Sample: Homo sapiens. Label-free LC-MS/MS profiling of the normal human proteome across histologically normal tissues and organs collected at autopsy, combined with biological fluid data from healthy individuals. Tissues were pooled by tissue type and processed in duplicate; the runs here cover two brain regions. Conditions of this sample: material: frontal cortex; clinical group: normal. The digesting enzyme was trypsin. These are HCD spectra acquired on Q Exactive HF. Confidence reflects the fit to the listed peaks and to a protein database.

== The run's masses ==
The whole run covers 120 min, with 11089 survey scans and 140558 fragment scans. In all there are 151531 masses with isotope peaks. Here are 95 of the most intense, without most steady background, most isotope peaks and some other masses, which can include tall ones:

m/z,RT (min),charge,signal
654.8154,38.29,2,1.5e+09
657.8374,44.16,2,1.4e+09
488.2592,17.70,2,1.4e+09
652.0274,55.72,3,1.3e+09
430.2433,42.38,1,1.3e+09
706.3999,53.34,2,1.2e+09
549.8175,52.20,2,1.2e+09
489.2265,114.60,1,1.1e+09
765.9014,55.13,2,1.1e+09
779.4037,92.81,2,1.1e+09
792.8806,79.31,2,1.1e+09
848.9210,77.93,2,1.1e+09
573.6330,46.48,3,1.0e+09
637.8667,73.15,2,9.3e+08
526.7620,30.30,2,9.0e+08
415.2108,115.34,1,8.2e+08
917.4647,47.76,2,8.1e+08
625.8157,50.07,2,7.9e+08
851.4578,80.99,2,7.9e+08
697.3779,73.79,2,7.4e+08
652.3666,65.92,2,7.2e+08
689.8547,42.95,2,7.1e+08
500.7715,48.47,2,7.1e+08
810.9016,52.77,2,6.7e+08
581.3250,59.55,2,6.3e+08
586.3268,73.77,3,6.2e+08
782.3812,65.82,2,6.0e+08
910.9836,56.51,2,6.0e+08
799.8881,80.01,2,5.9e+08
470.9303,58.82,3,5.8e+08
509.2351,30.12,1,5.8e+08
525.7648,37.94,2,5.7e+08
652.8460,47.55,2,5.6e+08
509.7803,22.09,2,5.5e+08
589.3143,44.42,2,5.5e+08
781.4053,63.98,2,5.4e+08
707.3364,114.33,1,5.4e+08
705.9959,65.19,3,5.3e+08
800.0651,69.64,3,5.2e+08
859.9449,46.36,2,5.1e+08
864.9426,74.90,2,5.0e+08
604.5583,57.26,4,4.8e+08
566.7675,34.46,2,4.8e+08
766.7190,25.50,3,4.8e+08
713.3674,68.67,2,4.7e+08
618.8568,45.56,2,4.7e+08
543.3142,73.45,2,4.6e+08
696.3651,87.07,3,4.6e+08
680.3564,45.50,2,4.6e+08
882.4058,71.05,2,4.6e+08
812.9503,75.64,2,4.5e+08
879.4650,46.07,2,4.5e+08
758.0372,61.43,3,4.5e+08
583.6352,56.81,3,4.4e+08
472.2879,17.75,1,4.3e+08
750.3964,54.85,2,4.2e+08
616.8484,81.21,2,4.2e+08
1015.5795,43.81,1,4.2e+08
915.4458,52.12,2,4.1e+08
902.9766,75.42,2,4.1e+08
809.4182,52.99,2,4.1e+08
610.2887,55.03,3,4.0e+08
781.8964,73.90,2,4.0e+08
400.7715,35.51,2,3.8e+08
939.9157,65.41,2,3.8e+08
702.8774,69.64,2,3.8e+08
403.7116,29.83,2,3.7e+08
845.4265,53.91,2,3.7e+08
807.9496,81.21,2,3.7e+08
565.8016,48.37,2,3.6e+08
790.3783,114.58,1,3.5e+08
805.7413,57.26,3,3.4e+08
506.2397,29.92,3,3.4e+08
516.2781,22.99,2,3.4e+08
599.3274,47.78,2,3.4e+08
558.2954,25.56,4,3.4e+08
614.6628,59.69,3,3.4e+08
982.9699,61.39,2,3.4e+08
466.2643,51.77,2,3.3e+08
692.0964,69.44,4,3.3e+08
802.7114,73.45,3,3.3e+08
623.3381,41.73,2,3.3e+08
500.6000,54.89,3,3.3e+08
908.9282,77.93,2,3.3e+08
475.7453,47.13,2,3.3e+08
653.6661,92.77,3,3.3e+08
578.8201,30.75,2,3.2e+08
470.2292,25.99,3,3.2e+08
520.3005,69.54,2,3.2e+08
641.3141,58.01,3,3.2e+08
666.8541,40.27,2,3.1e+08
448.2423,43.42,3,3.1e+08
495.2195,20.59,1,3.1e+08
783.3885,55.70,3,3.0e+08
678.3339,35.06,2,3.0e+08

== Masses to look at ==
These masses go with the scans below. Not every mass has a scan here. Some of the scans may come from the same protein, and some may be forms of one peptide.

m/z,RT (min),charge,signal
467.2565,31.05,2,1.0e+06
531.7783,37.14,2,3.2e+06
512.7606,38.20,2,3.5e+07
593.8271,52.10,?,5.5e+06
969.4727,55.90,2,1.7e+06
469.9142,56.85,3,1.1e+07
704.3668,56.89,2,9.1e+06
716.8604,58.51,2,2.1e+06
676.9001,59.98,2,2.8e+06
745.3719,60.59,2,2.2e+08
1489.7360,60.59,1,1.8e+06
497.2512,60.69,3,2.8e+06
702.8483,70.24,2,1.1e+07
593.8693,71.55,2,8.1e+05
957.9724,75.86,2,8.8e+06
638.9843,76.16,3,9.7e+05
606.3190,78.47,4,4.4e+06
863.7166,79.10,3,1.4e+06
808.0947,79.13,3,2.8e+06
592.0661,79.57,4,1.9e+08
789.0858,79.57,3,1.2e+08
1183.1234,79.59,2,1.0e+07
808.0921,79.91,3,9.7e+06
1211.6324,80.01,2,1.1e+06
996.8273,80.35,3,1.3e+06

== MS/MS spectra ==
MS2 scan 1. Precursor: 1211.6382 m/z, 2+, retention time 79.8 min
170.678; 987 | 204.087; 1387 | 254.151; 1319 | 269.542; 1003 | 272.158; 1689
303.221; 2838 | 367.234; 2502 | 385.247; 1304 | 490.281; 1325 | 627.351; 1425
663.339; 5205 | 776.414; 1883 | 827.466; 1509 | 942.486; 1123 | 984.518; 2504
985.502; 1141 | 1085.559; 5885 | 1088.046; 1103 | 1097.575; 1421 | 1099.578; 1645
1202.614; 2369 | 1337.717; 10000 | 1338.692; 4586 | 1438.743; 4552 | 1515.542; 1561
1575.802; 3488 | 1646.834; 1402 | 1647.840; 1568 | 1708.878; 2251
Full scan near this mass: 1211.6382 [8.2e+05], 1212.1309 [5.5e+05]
Interpretation: [Carbamidomethyl]-LTLYDIAHTPGVAADLSHIETK
Estimated probability: 75%
Source protein: Malate dehydrogenase, mitochondrial (MDH2, P40926), if the peptide is right
Annotation:
254.15 → b2-H2O
272.16 → b2
367.23 → b3-H2O
385.25 → b3
490.28 → y4
627.35 → y5
663.34 → b5
776.41 → b6
827.47 → y7
942.49 → y8
984.52 → b8
1085.56 → b9
1088.05 → b20++
1202.61 → prec-H2O++
1337.72 → y13
1338.69 → b12
1438.74 → y14
1575.80 → y15
1646.83 → y16
1647.84 → y16 iso1
1708.88 → b16

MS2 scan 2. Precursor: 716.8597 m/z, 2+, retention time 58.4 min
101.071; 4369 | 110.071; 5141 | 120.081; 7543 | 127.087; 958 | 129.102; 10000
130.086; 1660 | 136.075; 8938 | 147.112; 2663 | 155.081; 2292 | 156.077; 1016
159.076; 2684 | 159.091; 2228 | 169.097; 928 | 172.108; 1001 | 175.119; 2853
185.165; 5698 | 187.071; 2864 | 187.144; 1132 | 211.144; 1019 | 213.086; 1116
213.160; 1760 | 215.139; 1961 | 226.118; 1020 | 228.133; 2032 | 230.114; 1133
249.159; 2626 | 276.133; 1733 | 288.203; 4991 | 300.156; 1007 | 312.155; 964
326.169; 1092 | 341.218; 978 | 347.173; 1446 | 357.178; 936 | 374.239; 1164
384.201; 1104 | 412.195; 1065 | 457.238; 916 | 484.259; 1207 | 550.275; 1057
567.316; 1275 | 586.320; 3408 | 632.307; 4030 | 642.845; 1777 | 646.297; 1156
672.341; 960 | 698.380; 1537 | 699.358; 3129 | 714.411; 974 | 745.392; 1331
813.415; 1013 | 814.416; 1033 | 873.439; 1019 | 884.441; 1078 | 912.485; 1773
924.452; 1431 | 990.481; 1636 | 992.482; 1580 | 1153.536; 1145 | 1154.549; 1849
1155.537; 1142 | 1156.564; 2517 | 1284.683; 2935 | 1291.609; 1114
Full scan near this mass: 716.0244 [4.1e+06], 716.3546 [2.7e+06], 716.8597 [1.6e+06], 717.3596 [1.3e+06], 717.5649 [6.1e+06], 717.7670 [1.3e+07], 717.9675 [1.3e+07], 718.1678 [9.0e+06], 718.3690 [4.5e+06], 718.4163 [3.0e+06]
Interpretation: YLGPEQLPDC[Carbamidomethyl]LK
Estimated probability: 95%
Source protein: Malate dehydrogenase, mitochondrial (MDH2, P40926)
Annotation:
101.07 → Imm-Q
129.10 → y1-H2O
130.09 → y1-NH3
136.08 → Imm-Y
147.11 → y1
249.16 → a2
550.28 → y9++
632.31 → y5
745.39 → y6
1156.56 → y10

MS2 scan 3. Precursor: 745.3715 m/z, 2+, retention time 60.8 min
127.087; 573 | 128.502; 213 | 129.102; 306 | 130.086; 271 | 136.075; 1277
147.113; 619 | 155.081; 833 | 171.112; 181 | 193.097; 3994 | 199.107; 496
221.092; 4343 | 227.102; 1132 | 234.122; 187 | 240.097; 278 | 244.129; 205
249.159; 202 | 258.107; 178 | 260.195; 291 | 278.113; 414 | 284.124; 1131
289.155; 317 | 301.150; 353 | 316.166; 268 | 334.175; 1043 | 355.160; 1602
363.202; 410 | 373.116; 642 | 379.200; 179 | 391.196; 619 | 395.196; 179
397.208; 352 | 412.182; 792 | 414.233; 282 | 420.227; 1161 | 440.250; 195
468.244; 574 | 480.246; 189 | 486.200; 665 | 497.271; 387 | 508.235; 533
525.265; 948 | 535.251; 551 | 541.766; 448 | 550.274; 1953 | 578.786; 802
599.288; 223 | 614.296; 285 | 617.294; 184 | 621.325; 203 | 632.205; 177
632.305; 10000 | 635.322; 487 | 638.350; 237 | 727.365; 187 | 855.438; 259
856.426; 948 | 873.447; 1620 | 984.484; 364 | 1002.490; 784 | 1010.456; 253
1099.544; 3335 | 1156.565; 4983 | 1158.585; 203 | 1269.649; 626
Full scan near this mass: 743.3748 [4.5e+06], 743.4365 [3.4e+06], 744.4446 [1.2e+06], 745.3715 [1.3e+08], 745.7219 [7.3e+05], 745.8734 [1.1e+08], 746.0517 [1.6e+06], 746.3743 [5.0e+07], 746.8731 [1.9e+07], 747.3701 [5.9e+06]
Compared with scan 2, this peptide measures about 57.02 Da heavier. The peaks in common include that scan's y1, y5, y9++ and y10.
Interpretation: GYLGPEQLPDC[Carbamidomethyl]LK
Estimated probability: 99%
Source protein: Malate dehydrogenase, mitochondrial (MDH2, P40926)
Annotation:
127.09 → int GP-CO
129.10 → y1-H2O
130.09 → y1-NH3
136.08 → Imm-Y
147.11 → y1
155.08 → int GP
171.11 → int LG
193.10 → a2
199.11 → int PE-CO
221.09 → b2
227.10 → int PE
240.10 → int EQ-H2O
258.11 → int EQ
260.20 → y2
284.12 → int GPE
316.17 → b3-H2O
334.18 → b3
355.16 → int PEQ
363.20 → a4
373.12 → int PDC[Carbamidomethyl]
391.20 → b4
397.21 → int LGPE
412.18 → int GPEQ
420.23 → y3
468.24 → int PEQL
486.20 → int LPDC[Carbamidomethyl]
535.25 → y4
541.77 → y9-NH3++
550.27 → y9++
578.79 → y10++
614.30 → y5-H2O
617.29 → b6
632.31 → y5
635.32 → y11++
855.44 → y7-H2O
856.43 → y7-NH3
873.45 → y7
984.48 → y8-H2O
1002.49 → y8
1099.54 → y9
1156.57 → y10
1269.65 → y11

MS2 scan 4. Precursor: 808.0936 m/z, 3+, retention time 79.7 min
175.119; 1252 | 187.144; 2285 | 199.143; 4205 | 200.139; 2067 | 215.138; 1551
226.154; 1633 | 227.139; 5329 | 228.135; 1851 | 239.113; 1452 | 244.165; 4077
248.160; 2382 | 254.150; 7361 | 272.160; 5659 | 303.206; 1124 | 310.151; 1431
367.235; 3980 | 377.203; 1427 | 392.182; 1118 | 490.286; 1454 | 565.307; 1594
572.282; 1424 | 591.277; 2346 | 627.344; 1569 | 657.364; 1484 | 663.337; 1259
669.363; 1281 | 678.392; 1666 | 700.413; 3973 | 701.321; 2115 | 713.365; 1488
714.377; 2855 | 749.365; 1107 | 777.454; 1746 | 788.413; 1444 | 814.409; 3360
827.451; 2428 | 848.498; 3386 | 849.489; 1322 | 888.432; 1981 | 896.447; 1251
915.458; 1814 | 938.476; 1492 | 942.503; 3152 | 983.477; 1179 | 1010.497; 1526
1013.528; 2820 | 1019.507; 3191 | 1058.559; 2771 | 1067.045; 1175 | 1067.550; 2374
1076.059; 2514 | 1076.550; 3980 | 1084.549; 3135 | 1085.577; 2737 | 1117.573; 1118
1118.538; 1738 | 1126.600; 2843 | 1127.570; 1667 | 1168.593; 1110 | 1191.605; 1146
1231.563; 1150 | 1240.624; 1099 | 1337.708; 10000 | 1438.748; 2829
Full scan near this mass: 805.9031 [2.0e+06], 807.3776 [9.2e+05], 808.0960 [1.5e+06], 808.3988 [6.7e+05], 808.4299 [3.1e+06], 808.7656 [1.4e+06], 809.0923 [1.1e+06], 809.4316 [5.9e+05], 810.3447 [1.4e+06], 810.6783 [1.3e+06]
Interpretation: [Carbamidomethyl]-LTLYDIAHTPGVAADLSHIETK
Estimated probability: 80%
Source protein: Malate dehydrogenase, mitochondrial (MDH2, P40926), if the peptide is right
Annotation:
187.14 → int TL-CO
215.14 → int TL
228.14 → int GVA
239.11 → int HT
244.17 → a2
248.16 → y2
254.15 → b2-H2O
272.16 → b2
310.15 → int AHT
367.24 → b3-H2O
377.20 → y3
392.18 → int LYD
490.29 → y4
627.34 → y5
663.34 → b5
669.36 → y13++
714.38 → y6
788.41 → y15++
827.45 → y7
942.50 → y8
1010.50 → y19-H2O++
1013.53 → y9
1019.51 → y19++
1067.05 → y20-H2O++
1067.55 → b9-H2O
1076.06 → y20++
1084.55 → y10
1085.58 → b9
1117.57 → y21-H2O++
1126.60 → y21++
1337.71 → y13
1438.75 → y14

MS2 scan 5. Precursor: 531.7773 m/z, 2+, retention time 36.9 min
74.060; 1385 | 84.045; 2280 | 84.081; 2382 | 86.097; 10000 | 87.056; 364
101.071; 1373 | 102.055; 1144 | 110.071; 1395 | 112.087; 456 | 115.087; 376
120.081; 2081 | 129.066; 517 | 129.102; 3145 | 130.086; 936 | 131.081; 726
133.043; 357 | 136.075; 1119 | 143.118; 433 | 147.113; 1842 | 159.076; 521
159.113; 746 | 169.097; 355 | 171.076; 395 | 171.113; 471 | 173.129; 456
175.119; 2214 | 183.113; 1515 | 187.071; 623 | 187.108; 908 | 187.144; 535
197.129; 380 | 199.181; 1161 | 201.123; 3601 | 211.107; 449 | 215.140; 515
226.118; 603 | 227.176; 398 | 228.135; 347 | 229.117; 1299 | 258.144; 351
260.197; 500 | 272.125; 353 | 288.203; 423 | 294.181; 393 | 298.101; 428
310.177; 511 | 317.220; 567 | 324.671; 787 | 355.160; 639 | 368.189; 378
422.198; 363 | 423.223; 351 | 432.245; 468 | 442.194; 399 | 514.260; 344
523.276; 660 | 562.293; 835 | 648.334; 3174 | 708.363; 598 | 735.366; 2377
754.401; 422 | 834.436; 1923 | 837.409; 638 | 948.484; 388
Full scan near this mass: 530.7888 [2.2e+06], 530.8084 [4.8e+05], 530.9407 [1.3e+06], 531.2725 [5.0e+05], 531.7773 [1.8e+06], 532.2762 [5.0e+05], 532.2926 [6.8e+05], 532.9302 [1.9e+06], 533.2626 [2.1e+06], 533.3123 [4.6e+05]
Interpretation: EVVSPQEFK
Estimated probability: 99%
Source protein: Neural cell adhesion molecule 2 (NCAM2, O15394)
Annotation:
84.05 → Imm-E-H2O
84.08 → Imm-K-NH3
101.07 → Imm-Q
102.06 → a1
120.08 → Imm-F
129.10 → y1-H2O
130.09 → y1-NH3
147.11 → y1
201.12 → a2
211.11 → b2-H2O
229.12 → b2
294.18 → y2
310.18 → b3-H2O
324.67 → y5++
355.16 → int PQE
368.19 → y6++
423.22 → y3
442.19 → int SPQE
648.33 → y5
735.37 → y6
834.44 → y7

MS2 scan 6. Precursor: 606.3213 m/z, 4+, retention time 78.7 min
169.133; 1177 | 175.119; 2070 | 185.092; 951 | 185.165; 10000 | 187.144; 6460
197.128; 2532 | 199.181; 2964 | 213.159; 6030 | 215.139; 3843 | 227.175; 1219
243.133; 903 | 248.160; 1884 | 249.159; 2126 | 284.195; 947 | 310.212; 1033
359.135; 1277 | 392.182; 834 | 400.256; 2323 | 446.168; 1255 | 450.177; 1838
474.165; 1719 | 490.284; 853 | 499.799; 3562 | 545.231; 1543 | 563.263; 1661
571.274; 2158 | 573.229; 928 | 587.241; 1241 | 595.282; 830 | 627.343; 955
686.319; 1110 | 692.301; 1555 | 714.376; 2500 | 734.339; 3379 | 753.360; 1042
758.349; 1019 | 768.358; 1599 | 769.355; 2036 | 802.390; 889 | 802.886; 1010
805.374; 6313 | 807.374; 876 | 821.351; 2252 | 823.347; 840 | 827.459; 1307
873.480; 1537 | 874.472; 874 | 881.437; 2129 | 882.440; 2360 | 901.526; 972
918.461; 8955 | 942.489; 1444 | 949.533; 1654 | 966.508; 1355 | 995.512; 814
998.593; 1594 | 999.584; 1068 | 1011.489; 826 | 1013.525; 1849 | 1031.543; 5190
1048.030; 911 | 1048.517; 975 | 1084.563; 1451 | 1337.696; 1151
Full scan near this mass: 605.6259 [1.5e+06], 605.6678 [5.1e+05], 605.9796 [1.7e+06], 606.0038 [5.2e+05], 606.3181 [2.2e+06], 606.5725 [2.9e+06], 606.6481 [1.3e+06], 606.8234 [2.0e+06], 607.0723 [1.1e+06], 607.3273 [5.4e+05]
Interpretation: LTLYDIAH[Carbamidomethyl]TPGVAADLSHIETK
Estimated probability: 65%
Competing matches: LTLYD[Carbamidomethyl]IAHTPGVAADLSHIETK (10%)
Localization is not certain.
Source protein: Malate dehydrogenase, mitochondrial (MDH2, P40926), if the peptide is right
Annotation for the first candidate:
187.14 → a2
197.13 → b2-H2O
215.14 → b2
248.16 → y2
310.21 → b3-H2O
392.18 → int LYD
490.28 → y4
627.34 → y5
714.38 → y6
827.46 → y7
942.49 → y8
995.51 → y9-H2O
1013.53 → y9
1048.03 → y19++
1084.56 → y10
1337.70 → y13

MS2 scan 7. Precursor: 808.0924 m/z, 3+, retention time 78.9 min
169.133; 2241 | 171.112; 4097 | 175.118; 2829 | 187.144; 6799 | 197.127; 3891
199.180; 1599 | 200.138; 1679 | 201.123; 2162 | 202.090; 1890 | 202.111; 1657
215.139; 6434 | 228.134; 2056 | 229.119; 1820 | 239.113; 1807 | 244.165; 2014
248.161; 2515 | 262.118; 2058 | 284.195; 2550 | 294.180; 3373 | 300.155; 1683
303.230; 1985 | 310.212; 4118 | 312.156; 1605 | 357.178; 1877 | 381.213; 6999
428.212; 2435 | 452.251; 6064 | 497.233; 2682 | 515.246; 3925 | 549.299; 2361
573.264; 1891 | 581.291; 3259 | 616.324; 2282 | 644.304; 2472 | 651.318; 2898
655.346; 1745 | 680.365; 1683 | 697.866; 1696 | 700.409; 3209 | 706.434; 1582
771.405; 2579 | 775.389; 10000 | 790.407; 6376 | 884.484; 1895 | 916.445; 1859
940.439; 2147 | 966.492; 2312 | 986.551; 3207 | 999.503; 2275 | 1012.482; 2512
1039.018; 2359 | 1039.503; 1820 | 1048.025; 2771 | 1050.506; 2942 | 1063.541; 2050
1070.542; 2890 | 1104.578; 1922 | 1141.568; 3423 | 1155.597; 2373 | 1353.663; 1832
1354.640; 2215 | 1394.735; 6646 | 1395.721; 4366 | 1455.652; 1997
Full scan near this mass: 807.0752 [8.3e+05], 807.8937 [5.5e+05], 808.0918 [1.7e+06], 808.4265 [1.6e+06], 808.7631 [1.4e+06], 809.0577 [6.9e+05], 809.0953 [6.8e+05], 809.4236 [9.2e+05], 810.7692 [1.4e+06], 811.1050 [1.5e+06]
Interpretation: LTLYDIAHTPGVAADLSH[Carbamidomethyl]IETK
Estimated probability: 30%
Competing matches: LTLYDIAHTPGVAADLSHIE[Carbamidomethyl]TK (5%)
Localization is not certain.
Source protein: Malate dehydrogenase, mitochondrial (MDH2, P40926), if the peptide is right
Annotation for the first candidate:
187.14 → a2
197.13 → b2-H2O
215.14 → b2
228.13 → int GVA
248.16 → y2
300.16 → int DIA
310.21 → b3-H2O
357.18 → int VAAD
697.87 → y13++
771.41 → y6
884.48 → y7
966.49 → y18++
999.50 → y8
1039.02 → y19-H2O++
1039.50 → y19-NH3++
1048.03 → y19++
1070.54 → y9
1104.58 → y20++
1141.57 → y10
1394.74 → y13

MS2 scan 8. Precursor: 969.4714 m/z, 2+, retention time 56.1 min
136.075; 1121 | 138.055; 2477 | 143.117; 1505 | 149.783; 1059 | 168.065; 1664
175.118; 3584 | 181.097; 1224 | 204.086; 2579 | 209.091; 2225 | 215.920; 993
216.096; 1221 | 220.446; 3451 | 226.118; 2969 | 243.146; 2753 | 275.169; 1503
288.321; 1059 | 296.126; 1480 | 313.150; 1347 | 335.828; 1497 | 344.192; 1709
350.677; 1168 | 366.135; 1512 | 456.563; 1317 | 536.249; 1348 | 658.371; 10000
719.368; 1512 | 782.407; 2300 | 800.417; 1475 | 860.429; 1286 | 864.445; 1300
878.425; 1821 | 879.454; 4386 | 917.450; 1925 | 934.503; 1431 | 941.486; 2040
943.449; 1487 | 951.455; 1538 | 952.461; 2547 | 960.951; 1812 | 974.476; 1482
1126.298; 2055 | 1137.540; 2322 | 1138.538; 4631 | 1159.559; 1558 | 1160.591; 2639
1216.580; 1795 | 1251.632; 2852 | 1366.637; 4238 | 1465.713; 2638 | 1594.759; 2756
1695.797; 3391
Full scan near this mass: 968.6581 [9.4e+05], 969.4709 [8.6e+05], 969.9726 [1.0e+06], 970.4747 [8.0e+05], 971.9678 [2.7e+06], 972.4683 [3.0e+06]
Interpretation: NKTEVDIYN[Deamidated]SDPLIC[Carbamidomethyl]R
Estimated probability: 60%
Source protein: Monoglyceride lipase (MGLL, Q99685), if the peptide is right
Annotation:
136.08 → Imm-Y
175.12 → y1
226.12 → b2-NH3
243.15 → b2
344.19 → b3
658.37 → y5
782.41 → b7-H2O
800.42 → b7
860.43 → y7
960.95 → prec-NH3++
1138.54 → y9
1366.64 → y11
1465.71 → y12
1594.76 → y13
1695.80 → y14

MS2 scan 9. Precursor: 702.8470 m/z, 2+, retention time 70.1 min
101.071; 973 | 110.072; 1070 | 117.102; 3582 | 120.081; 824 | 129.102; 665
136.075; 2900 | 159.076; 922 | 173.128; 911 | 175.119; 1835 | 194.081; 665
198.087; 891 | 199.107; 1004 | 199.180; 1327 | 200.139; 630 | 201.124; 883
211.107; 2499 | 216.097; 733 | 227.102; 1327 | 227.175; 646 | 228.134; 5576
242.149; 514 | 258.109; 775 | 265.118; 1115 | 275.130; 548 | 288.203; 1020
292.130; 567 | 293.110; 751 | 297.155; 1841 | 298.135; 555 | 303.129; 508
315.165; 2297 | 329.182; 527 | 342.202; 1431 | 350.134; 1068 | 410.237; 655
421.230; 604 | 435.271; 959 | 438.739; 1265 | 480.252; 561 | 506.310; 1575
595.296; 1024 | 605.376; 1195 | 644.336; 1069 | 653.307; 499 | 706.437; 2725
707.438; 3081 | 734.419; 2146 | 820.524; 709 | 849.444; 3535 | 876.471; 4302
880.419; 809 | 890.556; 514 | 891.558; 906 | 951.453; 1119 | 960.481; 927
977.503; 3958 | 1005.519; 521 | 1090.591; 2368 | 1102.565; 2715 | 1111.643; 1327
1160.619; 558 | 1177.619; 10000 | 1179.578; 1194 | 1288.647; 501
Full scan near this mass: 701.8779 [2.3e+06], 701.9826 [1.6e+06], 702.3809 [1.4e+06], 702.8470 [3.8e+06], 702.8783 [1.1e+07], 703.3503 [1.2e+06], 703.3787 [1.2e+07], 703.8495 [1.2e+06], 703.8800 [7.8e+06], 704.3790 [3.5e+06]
Interpretation: ASGSPEPAISWFR
Estimated probability: 99%
Source protein: Neural cell adhesion molecule 2 (NCAM2, O15394)
Annotation:
120.08 → Imm-F
159.08 → b2
175.12 → y1
198.09 → b3-H2O
216.10 → b3
303.13 → b4
438.74 → y7++
595.30 → y4
876.47 → y7
1005.52 → y8
1102.57 → y9
Probably mixed in: LLDIAC[Carbamidomethyl]WIHHK, charge 2, m/z 703.37; its peaks: b2 227.18, b3 342.20, y3 421.23, y6 880.42, y9 1179.58

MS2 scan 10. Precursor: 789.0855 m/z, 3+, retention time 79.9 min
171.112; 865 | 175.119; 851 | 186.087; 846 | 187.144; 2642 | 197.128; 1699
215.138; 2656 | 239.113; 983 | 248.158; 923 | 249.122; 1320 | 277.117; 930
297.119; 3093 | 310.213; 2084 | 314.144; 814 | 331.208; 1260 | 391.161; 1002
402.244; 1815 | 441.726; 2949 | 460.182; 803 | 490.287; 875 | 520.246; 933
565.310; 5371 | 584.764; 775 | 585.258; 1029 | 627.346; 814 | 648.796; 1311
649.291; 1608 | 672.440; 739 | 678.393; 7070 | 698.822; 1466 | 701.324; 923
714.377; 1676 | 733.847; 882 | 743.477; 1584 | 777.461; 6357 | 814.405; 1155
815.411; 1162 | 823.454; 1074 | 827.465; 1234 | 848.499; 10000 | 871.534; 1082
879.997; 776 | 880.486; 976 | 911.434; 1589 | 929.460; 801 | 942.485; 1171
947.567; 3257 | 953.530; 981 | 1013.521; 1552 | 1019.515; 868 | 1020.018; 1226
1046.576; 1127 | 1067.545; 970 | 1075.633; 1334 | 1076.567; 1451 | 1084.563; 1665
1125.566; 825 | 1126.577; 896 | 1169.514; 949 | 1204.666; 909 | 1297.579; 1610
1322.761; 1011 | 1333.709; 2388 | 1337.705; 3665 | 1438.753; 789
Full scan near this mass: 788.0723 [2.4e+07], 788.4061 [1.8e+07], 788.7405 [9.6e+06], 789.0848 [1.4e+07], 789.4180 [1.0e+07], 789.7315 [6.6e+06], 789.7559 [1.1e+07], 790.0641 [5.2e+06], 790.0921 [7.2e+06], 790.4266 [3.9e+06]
Interpretation: LTLYDIAHTPGVAADLSHIETK
Estimated probability: 99%
Source protein: Malate dehydrogenase, mitochondrial (MDH2, P40926)
Annotation:
187.14 → a2
197.13 → b2-H2O
215.14 → b2
248.16 → y2
310.21 → b3-H2O
490.29 → y4
627.35 → y5
714.38 → y6
815.41 → y16-NH3++
827.47 → y7
942.49 → y8
1013.52 → y9
1019.52 → y19++
1020.02 → y19++ iso1
1067.55 → y10-NH3
1084.56 → y10
1126.58 → y21++
1337.71 → y13
1438.75 → y14

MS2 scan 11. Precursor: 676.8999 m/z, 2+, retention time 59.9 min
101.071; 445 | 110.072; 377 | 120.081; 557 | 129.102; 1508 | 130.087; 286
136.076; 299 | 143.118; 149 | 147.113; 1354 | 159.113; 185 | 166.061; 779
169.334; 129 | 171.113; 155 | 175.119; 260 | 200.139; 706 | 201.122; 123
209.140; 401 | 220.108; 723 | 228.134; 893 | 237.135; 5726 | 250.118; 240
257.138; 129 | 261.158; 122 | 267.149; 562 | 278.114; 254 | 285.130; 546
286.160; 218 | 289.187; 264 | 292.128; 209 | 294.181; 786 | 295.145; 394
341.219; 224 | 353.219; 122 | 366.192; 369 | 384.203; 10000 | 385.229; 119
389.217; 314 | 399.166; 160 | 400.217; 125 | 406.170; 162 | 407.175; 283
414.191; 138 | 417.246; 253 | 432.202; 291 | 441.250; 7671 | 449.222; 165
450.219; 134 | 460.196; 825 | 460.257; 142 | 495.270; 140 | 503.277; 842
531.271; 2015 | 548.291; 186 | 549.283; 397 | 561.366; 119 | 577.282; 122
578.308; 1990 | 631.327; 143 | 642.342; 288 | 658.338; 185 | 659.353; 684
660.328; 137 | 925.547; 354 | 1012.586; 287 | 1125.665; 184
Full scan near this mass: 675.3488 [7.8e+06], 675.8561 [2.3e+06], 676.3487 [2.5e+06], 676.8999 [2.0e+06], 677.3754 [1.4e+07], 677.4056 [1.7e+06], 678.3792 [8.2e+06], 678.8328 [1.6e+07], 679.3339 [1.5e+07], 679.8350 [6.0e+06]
Interpretation: INLSKIDKFFK
Estimated probability: 99%
Source protein: Cytoplasmic FMR1-interacting protein 2 (CYFIP2, Q96F07)
Annotation:
120.08 → Imm-F
129.10 → y1-H2O
130.09 → y1-NH3
147.11 → y1
200.14 → a2
228.13 → b2
294.18 → y2
341.22 → b3
441.25 → y3
925.55 → y7
1012.59 → y8
1125.67 → y9

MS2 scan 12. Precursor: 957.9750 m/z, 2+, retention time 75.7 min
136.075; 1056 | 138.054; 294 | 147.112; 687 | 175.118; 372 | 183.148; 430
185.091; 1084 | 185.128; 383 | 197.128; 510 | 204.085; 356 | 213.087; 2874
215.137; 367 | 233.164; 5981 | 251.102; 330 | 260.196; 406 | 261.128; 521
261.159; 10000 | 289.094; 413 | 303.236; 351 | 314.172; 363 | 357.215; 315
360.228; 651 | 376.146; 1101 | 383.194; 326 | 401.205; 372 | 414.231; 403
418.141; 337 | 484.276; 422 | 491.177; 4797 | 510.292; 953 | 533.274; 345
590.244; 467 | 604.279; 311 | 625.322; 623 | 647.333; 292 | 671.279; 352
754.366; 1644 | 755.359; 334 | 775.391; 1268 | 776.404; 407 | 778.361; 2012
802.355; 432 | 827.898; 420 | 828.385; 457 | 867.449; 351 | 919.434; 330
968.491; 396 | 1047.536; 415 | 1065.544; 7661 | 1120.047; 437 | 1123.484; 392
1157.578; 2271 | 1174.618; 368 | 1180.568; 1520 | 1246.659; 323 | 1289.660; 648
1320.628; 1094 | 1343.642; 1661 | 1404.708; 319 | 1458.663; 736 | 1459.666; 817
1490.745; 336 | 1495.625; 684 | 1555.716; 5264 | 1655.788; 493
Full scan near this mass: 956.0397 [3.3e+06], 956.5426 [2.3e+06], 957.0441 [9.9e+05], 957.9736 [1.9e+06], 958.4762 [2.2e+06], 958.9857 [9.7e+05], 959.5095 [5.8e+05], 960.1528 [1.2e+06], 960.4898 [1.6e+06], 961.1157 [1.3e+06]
Interpretation: IFVPDYDPTIEDSYLK
Estimated probability: 99%
Source protein: Ras-related protein M-Ras (MRAS, O14807)
Annotation:
136.08 → Imm-Y
147.11 → y1
185.09 → int PD-CO
197.13 → int VP
213.09 → int PD
215.14 → int TI
233.16 → a2
251.10 → int SY
260.20 → y2
261.16 → b2
360.23 → b3
491.18 → int PDYD
510.29 → y4
533.27 → y9++
625.32 → y5
754.37 → y6
778.36 → y13++
827.90 → y14++
867.45 → y7
968.49 → y8
1047.54 → y9-H2O
1065.54 → y9
1180.57 → y10
1343.64 → y11
1458.66 → y12
1459.67 → y12 iso1
1555.72 → y13

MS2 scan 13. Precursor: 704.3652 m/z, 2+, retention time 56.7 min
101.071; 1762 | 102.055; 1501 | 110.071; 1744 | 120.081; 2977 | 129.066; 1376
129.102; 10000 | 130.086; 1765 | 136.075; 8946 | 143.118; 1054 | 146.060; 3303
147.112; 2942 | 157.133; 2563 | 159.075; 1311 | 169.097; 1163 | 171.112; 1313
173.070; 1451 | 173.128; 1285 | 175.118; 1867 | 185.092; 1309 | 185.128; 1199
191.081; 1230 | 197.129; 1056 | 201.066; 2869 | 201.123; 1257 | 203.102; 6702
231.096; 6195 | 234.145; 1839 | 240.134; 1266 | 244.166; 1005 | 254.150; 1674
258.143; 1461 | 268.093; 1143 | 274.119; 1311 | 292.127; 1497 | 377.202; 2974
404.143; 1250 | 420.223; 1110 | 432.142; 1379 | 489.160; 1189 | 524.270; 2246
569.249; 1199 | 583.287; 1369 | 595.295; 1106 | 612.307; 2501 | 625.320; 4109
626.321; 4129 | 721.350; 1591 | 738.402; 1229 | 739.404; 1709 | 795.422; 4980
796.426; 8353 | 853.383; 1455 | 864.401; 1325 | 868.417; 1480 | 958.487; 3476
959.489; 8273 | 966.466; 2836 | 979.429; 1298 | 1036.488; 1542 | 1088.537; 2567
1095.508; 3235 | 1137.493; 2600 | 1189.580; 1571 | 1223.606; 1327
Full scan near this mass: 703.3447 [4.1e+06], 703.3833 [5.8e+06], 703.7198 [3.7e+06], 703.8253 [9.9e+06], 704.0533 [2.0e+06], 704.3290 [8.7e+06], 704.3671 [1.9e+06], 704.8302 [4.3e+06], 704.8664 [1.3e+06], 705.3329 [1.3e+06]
Interpretation: AIKELEEWYAR
Estimated probability: 99%
Source protein: Clathrin light chain A (CLTA, P09496)
Annotation:
102.06 → Imm-E
136.08 → Imm-Y
157.13 → a2
175.12 → y1
185.13 → b2
595.30 → y4
612.31 → y9++
795.42 → b7-H2O
853.38 → y6
966.47 → y7
1095.51 → y8
1223.61 → y9

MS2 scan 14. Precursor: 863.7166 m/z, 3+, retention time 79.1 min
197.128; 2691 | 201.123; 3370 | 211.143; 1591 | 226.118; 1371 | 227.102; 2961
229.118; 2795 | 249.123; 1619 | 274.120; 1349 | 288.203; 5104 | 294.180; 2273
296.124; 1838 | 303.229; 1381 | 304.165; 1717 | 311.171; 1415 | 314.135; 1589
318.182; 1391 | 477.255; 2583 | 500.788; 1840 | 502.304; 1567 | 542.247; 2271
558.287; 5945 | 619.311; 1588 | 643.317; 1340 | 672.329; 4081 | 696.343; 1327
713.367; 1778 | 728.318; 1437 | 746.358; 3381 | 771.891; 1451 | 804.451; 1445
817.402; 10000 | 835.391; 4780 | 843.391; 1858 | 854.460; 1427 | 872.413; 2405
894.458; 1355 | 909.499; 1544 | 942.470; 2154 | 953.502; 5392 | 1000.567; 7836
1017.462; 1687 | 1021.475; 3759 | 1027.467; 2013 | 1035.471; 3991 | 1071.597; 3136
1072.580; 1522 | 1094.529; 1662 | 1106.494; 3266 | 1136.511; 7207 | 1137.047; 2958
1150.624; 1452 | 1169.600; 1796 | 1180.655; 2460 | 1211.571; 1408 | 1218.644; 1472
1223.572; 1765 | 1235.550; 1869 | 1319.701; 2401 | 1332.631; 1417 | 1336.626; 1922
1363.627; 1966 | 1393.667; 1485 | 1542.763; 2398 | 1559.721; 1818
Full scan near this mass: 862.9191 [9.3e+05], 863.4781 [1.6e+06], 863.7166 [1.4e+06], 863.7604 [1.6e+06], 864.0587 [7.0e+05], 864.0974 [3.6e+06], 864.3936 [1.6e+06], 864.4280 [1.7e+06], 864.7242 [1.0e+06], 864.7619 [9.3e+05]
Interpretation: FFTC[Carbamidomethyl]TAIGEPESIDWYNPQGEK
Estimated probability: 90%
Source protein: Neural cell adhesion molecule 2 (NCAM2, O15394)
Annotation:
296.12 → int PES-H2O
314.14 → int PES
542.25 → int PESID
558.29 → y5
672.33 → y6
728.32 → b6
835.39 → y7
1017.46 → y18++
1021.48 → y8
1027.47 → b9
1106.49 → b10-H2O
1136.51 → y9
1235.55 → b11-H2O
1336.63 → y11

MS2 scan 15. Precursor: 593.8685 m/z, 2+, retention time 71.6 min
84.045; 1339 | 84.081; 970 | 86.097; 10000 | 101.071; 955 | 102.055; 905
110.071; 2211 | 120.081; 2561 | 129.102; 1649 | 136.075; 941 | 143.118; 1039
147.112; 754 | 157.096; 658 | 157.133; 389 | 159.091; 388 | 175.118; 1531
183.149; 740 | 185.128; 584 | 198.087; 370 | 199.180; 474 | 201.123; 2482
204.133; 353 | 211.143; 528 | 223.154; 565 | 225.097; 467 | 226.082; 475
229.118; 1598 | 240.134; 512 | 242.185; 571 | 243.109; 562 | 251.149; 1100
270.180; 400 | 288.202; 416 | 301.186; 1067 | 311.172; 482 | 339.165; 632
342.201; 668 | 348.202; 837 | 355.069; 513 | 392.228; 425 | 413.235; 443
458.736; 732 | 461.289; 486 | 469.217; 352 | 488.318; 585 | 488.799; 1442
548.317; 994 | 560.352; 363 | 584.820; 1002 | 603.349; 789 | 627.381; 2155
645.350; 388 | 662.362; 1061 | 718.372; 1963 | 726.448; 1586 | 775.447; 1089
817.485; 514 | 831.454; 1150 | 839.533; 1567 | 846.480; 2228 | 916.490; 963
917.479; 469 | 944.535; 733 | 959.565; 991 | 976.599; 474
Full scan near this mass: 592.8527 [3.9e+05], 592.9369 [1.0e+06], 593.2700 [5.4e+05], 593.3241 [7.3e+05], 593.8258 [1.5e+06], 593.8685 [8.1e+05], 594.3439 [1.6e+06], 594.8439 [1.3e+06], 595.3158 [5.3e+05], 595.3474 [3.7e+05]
Interpretation: PLHLVPLIER
Estimated probability: 99%
Source protein: Cytoplasmic FMR1-interacting protein 2 (CYFIP2, Q96F07) (or a close relative)
Annotation:
84.05 → Imm-E-H2O
86.10 → Imm-L/I
102.06 → Imm-E
110.07 → Imm-H
175.12 → y1
183.15 → a2
211.14 → b2
348.20 → b3
461.29 → b4
488.80 → y8++
560.35 → b5
627.38 → y5
726.45 → y6
839.53 → y7
959.57 → y8-NH3
976.60 → y8

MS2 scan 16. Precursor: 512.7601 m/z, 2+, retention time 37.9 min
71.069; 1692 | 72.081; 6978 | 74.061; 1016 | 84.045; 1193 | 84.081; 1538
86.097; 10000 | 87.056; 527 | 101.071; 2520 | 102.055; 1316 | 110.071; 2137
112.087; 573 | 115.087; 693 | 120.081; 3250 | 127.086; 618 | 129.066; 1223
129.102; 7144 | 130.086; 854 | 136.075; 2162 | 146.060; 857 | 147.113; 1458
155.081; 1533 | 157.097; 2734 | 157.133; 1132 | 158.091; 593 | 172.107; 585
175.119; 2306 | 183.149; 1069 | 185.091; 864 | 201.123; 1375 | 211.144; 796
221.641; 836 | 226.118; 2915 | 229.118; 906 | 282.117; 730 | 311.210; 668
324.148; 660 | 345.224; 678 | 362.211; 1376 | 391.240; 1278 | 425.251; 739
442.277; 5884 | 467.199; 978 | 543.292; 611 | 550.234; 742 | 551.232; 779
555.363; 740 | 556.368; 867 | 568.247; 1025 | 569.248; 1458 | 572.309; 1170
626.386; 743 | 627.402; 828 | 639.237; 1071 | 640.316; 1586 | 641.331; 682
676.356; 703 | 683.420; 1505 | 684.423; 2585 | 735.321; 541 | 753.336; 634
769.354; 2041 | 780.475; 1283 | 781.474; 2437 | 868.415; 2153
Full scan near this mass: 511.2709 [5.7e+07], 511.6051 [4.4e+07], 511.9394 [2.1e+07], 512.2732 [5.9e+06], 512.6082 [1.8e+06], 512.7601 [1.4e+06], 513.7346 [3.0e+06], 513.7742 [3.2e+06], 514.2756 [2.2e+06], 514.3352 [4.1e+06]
Interpretation: GVVEC[Carbamidomethyl]SFVK
Estimated probability: 75%
Source protein: Malate dehydrogenase, mitochondrial (MDH2, P40926), if the peptide is right
Annotation:
72.08 → Imm-V
84.05 → Imm-E-H2O
84.08 → Imm-K-NH3
102.06 → Imm-E
120.08 → Imm-F
129.10 → a2
130.09 → y1-NH3
147.11 → y1
157.10 → b2
640.32 → y5
769.35 → y6
868.42 → y7

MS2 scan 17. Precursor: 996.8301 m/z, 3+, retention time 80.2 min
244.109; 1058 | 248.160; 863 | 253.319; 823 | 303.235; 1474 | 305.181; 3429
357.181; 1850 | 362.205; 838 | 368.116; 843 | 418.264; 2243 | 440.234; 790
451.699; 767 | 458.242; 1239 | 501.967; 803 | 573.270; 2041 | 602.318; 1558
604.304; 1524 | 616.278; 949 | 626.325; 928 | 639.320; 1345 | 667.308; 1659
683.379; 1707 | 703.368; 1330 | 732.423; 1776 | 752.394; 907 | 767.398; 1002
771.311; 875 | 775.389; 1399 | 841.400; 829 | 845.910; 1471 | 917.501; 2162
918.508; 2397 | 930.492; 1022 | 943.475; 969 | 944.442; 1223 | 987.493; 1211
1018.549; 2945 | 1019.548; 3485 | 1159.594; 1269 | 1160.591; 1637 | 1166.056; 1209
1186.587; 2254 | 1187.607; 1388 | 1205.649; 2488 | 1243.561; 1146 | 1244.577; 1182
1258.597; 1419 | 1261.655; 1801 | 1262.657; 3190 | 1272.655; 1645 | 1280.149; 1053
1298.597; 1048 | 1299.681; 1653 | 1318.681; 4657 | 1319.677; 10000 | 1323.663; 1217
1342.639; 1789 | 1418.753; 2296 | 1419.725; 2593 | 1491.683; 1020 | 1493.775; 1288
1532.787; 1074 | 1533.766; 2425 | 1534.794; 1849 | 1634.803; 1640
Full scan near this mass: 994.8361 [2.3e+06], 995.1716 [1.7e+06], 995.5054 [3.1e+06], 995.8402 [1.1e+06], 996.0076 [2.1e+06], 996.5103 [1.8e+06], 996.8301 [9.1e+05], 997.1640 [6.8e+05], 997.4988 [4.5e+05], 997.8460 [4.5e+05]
Interpretation: RTPQSIPYQDLPHLVNADGQYLFC[Carbamidomethyl]R
Estimated probability: 90%
Source protein: Monoglyceride lipase (MGLL, Q99685)
Annotation:
683.38 → b6
767.40 → b13++
930.49 → b16++
1186.59 → b10
1243.56 → y10
1299.68 → b11
1318.68 → b23-H2O++
1342.64 → y11
1533.77 → b13

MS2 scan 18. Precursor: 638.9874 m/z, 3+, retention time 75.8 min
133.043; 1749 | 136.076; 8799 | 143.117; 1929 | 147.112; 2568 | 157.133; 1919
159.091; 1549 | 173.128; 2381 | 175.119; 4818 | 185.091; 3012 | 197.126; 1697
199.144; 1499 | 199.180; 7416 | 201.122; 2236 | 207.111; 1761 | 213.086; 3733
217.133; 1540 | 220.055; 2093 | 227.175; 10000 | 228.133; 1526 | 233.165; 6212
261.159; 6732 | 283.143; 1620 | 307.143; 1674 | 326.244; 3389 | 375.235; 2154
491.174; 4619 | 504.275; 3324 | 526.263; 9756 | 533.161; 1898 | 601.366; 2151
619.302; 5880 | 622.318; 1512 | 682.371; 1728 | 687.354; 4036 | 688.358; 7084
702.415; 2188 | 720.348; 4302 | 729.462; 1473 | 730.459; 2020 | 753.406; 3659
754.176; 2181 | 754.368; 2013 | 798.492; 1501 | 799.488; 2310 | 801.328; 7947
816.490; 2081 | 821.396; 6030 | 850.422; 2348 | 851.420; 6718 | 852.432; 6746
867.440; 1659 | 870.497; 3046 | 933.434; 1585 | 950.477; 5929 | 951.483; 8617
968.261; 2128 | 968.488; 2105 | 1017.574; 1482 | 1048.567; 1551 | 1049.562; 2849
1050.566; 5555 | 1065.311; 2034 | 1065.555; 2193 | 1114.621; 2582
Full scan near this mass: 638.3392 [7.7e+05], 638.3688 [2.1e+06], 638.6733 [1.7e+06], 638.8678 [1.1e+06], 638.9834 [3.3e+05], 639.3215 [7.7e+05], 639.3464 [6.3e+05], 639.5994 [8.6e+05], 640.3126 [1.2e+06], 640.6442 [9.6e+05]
The same neutral mass as scan 12, at another charge and at about the same time. Shared peaks include scan 12's b2, y1, y6, y7, y8 and y9.
Interpretation: IFVPDYDPTIEDSYLK
Estimated probability: 90%
Source protein: Ras-related protein M-Ras (MRAS, O14807)
Annotation:
136.08 → Imm-Y
147.11 → y1
233.17 → a2
261.16 → b2
491.17 → int PDYD
754.37 → y6
850.42 → y7-NH3
867.44 → y7
950.48 → y8-H2O
951.48 → y8-NH3
968.49 → y8
1065.56 → y9
Probably mixed in: KLFIGGLSFETTDESLR, charge 3, m/z 638.34; its peaks: y1 175.12, y3 375.24, y4 504.28, y5 619.30, y6 720.35, b7 729.46, b8 816.49, y7 821.40

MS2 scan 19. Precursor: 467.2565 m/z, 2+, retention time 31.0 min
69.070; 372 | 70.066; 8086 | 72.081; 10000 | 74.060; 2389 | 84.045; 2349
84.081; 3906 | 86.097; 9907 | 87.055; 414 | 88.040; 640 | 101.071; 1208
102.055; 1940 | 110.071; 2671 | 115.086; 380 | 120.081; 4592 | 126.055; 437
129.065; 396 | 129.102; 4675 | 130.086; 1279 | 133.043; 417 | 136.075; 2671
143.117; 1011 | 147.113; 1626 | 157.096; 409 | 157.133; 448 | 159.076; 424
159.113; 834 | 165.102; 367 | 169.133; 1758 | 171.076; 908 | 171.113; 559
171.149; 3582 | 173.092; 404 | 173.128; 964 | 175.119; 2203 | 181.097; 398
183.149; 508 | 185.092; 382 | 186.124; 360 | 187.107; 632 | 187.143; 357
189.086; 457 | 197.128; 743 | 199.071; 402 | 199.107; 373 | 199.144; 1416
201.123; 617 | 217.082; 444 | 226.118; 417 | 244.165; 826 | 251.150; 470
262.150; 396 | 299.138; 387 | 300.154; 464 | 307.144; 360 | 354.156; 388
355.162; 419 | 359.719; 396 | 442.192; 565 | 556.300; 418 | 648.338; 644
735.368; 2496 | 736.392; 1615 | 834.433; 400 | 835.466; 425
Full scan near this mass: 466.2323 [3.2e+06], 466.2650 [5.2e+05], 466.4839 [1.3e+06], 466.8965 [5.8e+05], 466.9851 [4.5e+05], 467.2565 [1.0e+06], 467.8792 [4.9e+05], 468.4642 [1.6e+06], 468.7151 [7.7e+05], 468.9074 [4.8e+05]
Compared with scan 5, this peptide measures about 129.04 Da lighter. The peaks in common include scan 5's y1, y5, y6 and y7.
Interpretation: VVSPQEFK
Estimated probability: 60%
Source protein: Neural cell adhesion molecule 2 (NCAM2, O15394), if the peptide is right
Annotation:
70.07 → Imm-P
72.08 → Imm-V
84.05 → Imm-E-H2O
84.08 → Imm-K-NH3
101.07 → Imm-Q
102.06 → Imm-E
120.08 → Imm-F
129.10 → y1-H2O
130.09 → y1-NH3
147.11 → y1
171.15 → a2
199.14 → b2
355.16 → int PQE
442.19 → int SPQE
648.34 → y5
735.37 → y6
834.43 → y7

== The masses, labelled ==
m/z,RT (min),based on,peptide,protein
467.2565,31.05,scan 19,VVSPQEFK (uncertain),"NCAM2, if the peptide is right"
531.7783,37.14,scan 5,EVVSPQEFK,NCAM2
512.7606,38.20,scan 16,GVVEC[Carbamidomethyl]SFVK (uncertain),"MDH2, if the peptide is right"
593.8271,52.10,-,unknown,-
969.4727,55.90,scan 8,NKTEVDIYN[Deamidated]SDPLIC[Carbamidomethyl]R (uncertain),"MGLL, if the peptide is right"
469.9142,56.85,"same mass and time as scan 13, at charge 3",AIKELEEWYAR,CLTA
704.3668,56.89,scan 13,AIKELEEWYAR,CLTA
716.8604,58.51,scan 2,YLGPEQLPDC[Carbamidomethyl]LK,MDH2
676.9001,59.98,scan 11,INLSKIDKFFK,CYFIP2
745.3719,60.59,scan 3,GYLGPEQLPDC[Carbamidomethyl]LK,MDH2
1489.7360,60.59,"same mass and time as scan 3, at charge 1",GYLGPEQLPDC[Carbamidomethyl]LK,MDH2
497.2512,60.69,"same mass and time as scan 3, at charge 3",GYLGPEQLPDC[Carbamidomethyl]LK,MDH2
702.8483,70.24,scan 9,ASGSPEPAISWFR,NCAM2
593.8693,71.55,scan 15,PLHLVPLIER,CYFIP2 (or a close relative)
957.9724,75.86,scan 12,IFVPDYDPTIEDSYLK,MRAS
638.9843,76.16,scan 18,IFVPDYDPTIEDSYLK,MRAS
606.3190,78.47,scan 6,LTLYDIAH[Carbamidomethyl]TPGVAADLSHIETK (uncertain),"MDH2, if the peptide is right"
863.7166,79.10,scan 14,FFTC[Carbamidomethyl]TAIGEPESIDWYNPQGEK,NCAM2
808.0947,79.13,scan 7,LTLYDIAHTPGVAADLSH[Carbamidomethyl]IETK (only a guess),"MDH2, if the peptide is right"
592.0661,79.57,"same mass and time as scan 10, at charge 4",LTLYDIAHTPGVAADLSHIETK,MDH2
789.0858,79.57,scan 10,LTLYDIAHTPGVAADLSHIETK,MDH2
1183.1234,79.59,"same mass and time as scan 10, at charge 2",LTLYDIAHTPGVAADLSHIETK,MDH2
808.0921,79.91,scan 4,[Carbamidomethyl]-LTLYDIAHTPGVAADLSHIETK (uncertain),"MDH2, if the peptide is right"
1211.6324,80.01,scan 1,[Carbamidomethyl]-LTLYDIAHTPGVAADLSHIETK (uncertain),"MDH2, if the peptide is right"
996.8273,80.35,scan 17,RTPQSIPYQDLPHLVNADGQYLFC[Carbamidomethyl]R,MGLL

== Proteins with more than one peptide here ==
- Scans 2, 3 and 10: 3 peptides of Malate dehydrogenase, mitochondrial (MDH2, P40926). These scans cover residues 53-74 and 79-91 of its 338 residues. Scans 1, 4, 6, 7 and 16 may belong here too.
- Scans 5, 9 and 14: 3 peptides of Neural cell adhesion molecule 2 (NCAM2, O15394). These scans cover residues 39-60, 119-127 and 234-246 of its 837 residues. Scan 19 may belong here too.
- Scans 11 and 15: 2 peptides of Cytoplasmic FMR1-interacting protein 2 (CYFIP2, Q96F07). These scans cover residues 290-300 and 1080-1089 of its 1278 residues. 1 of the peptides could also come from a close relative.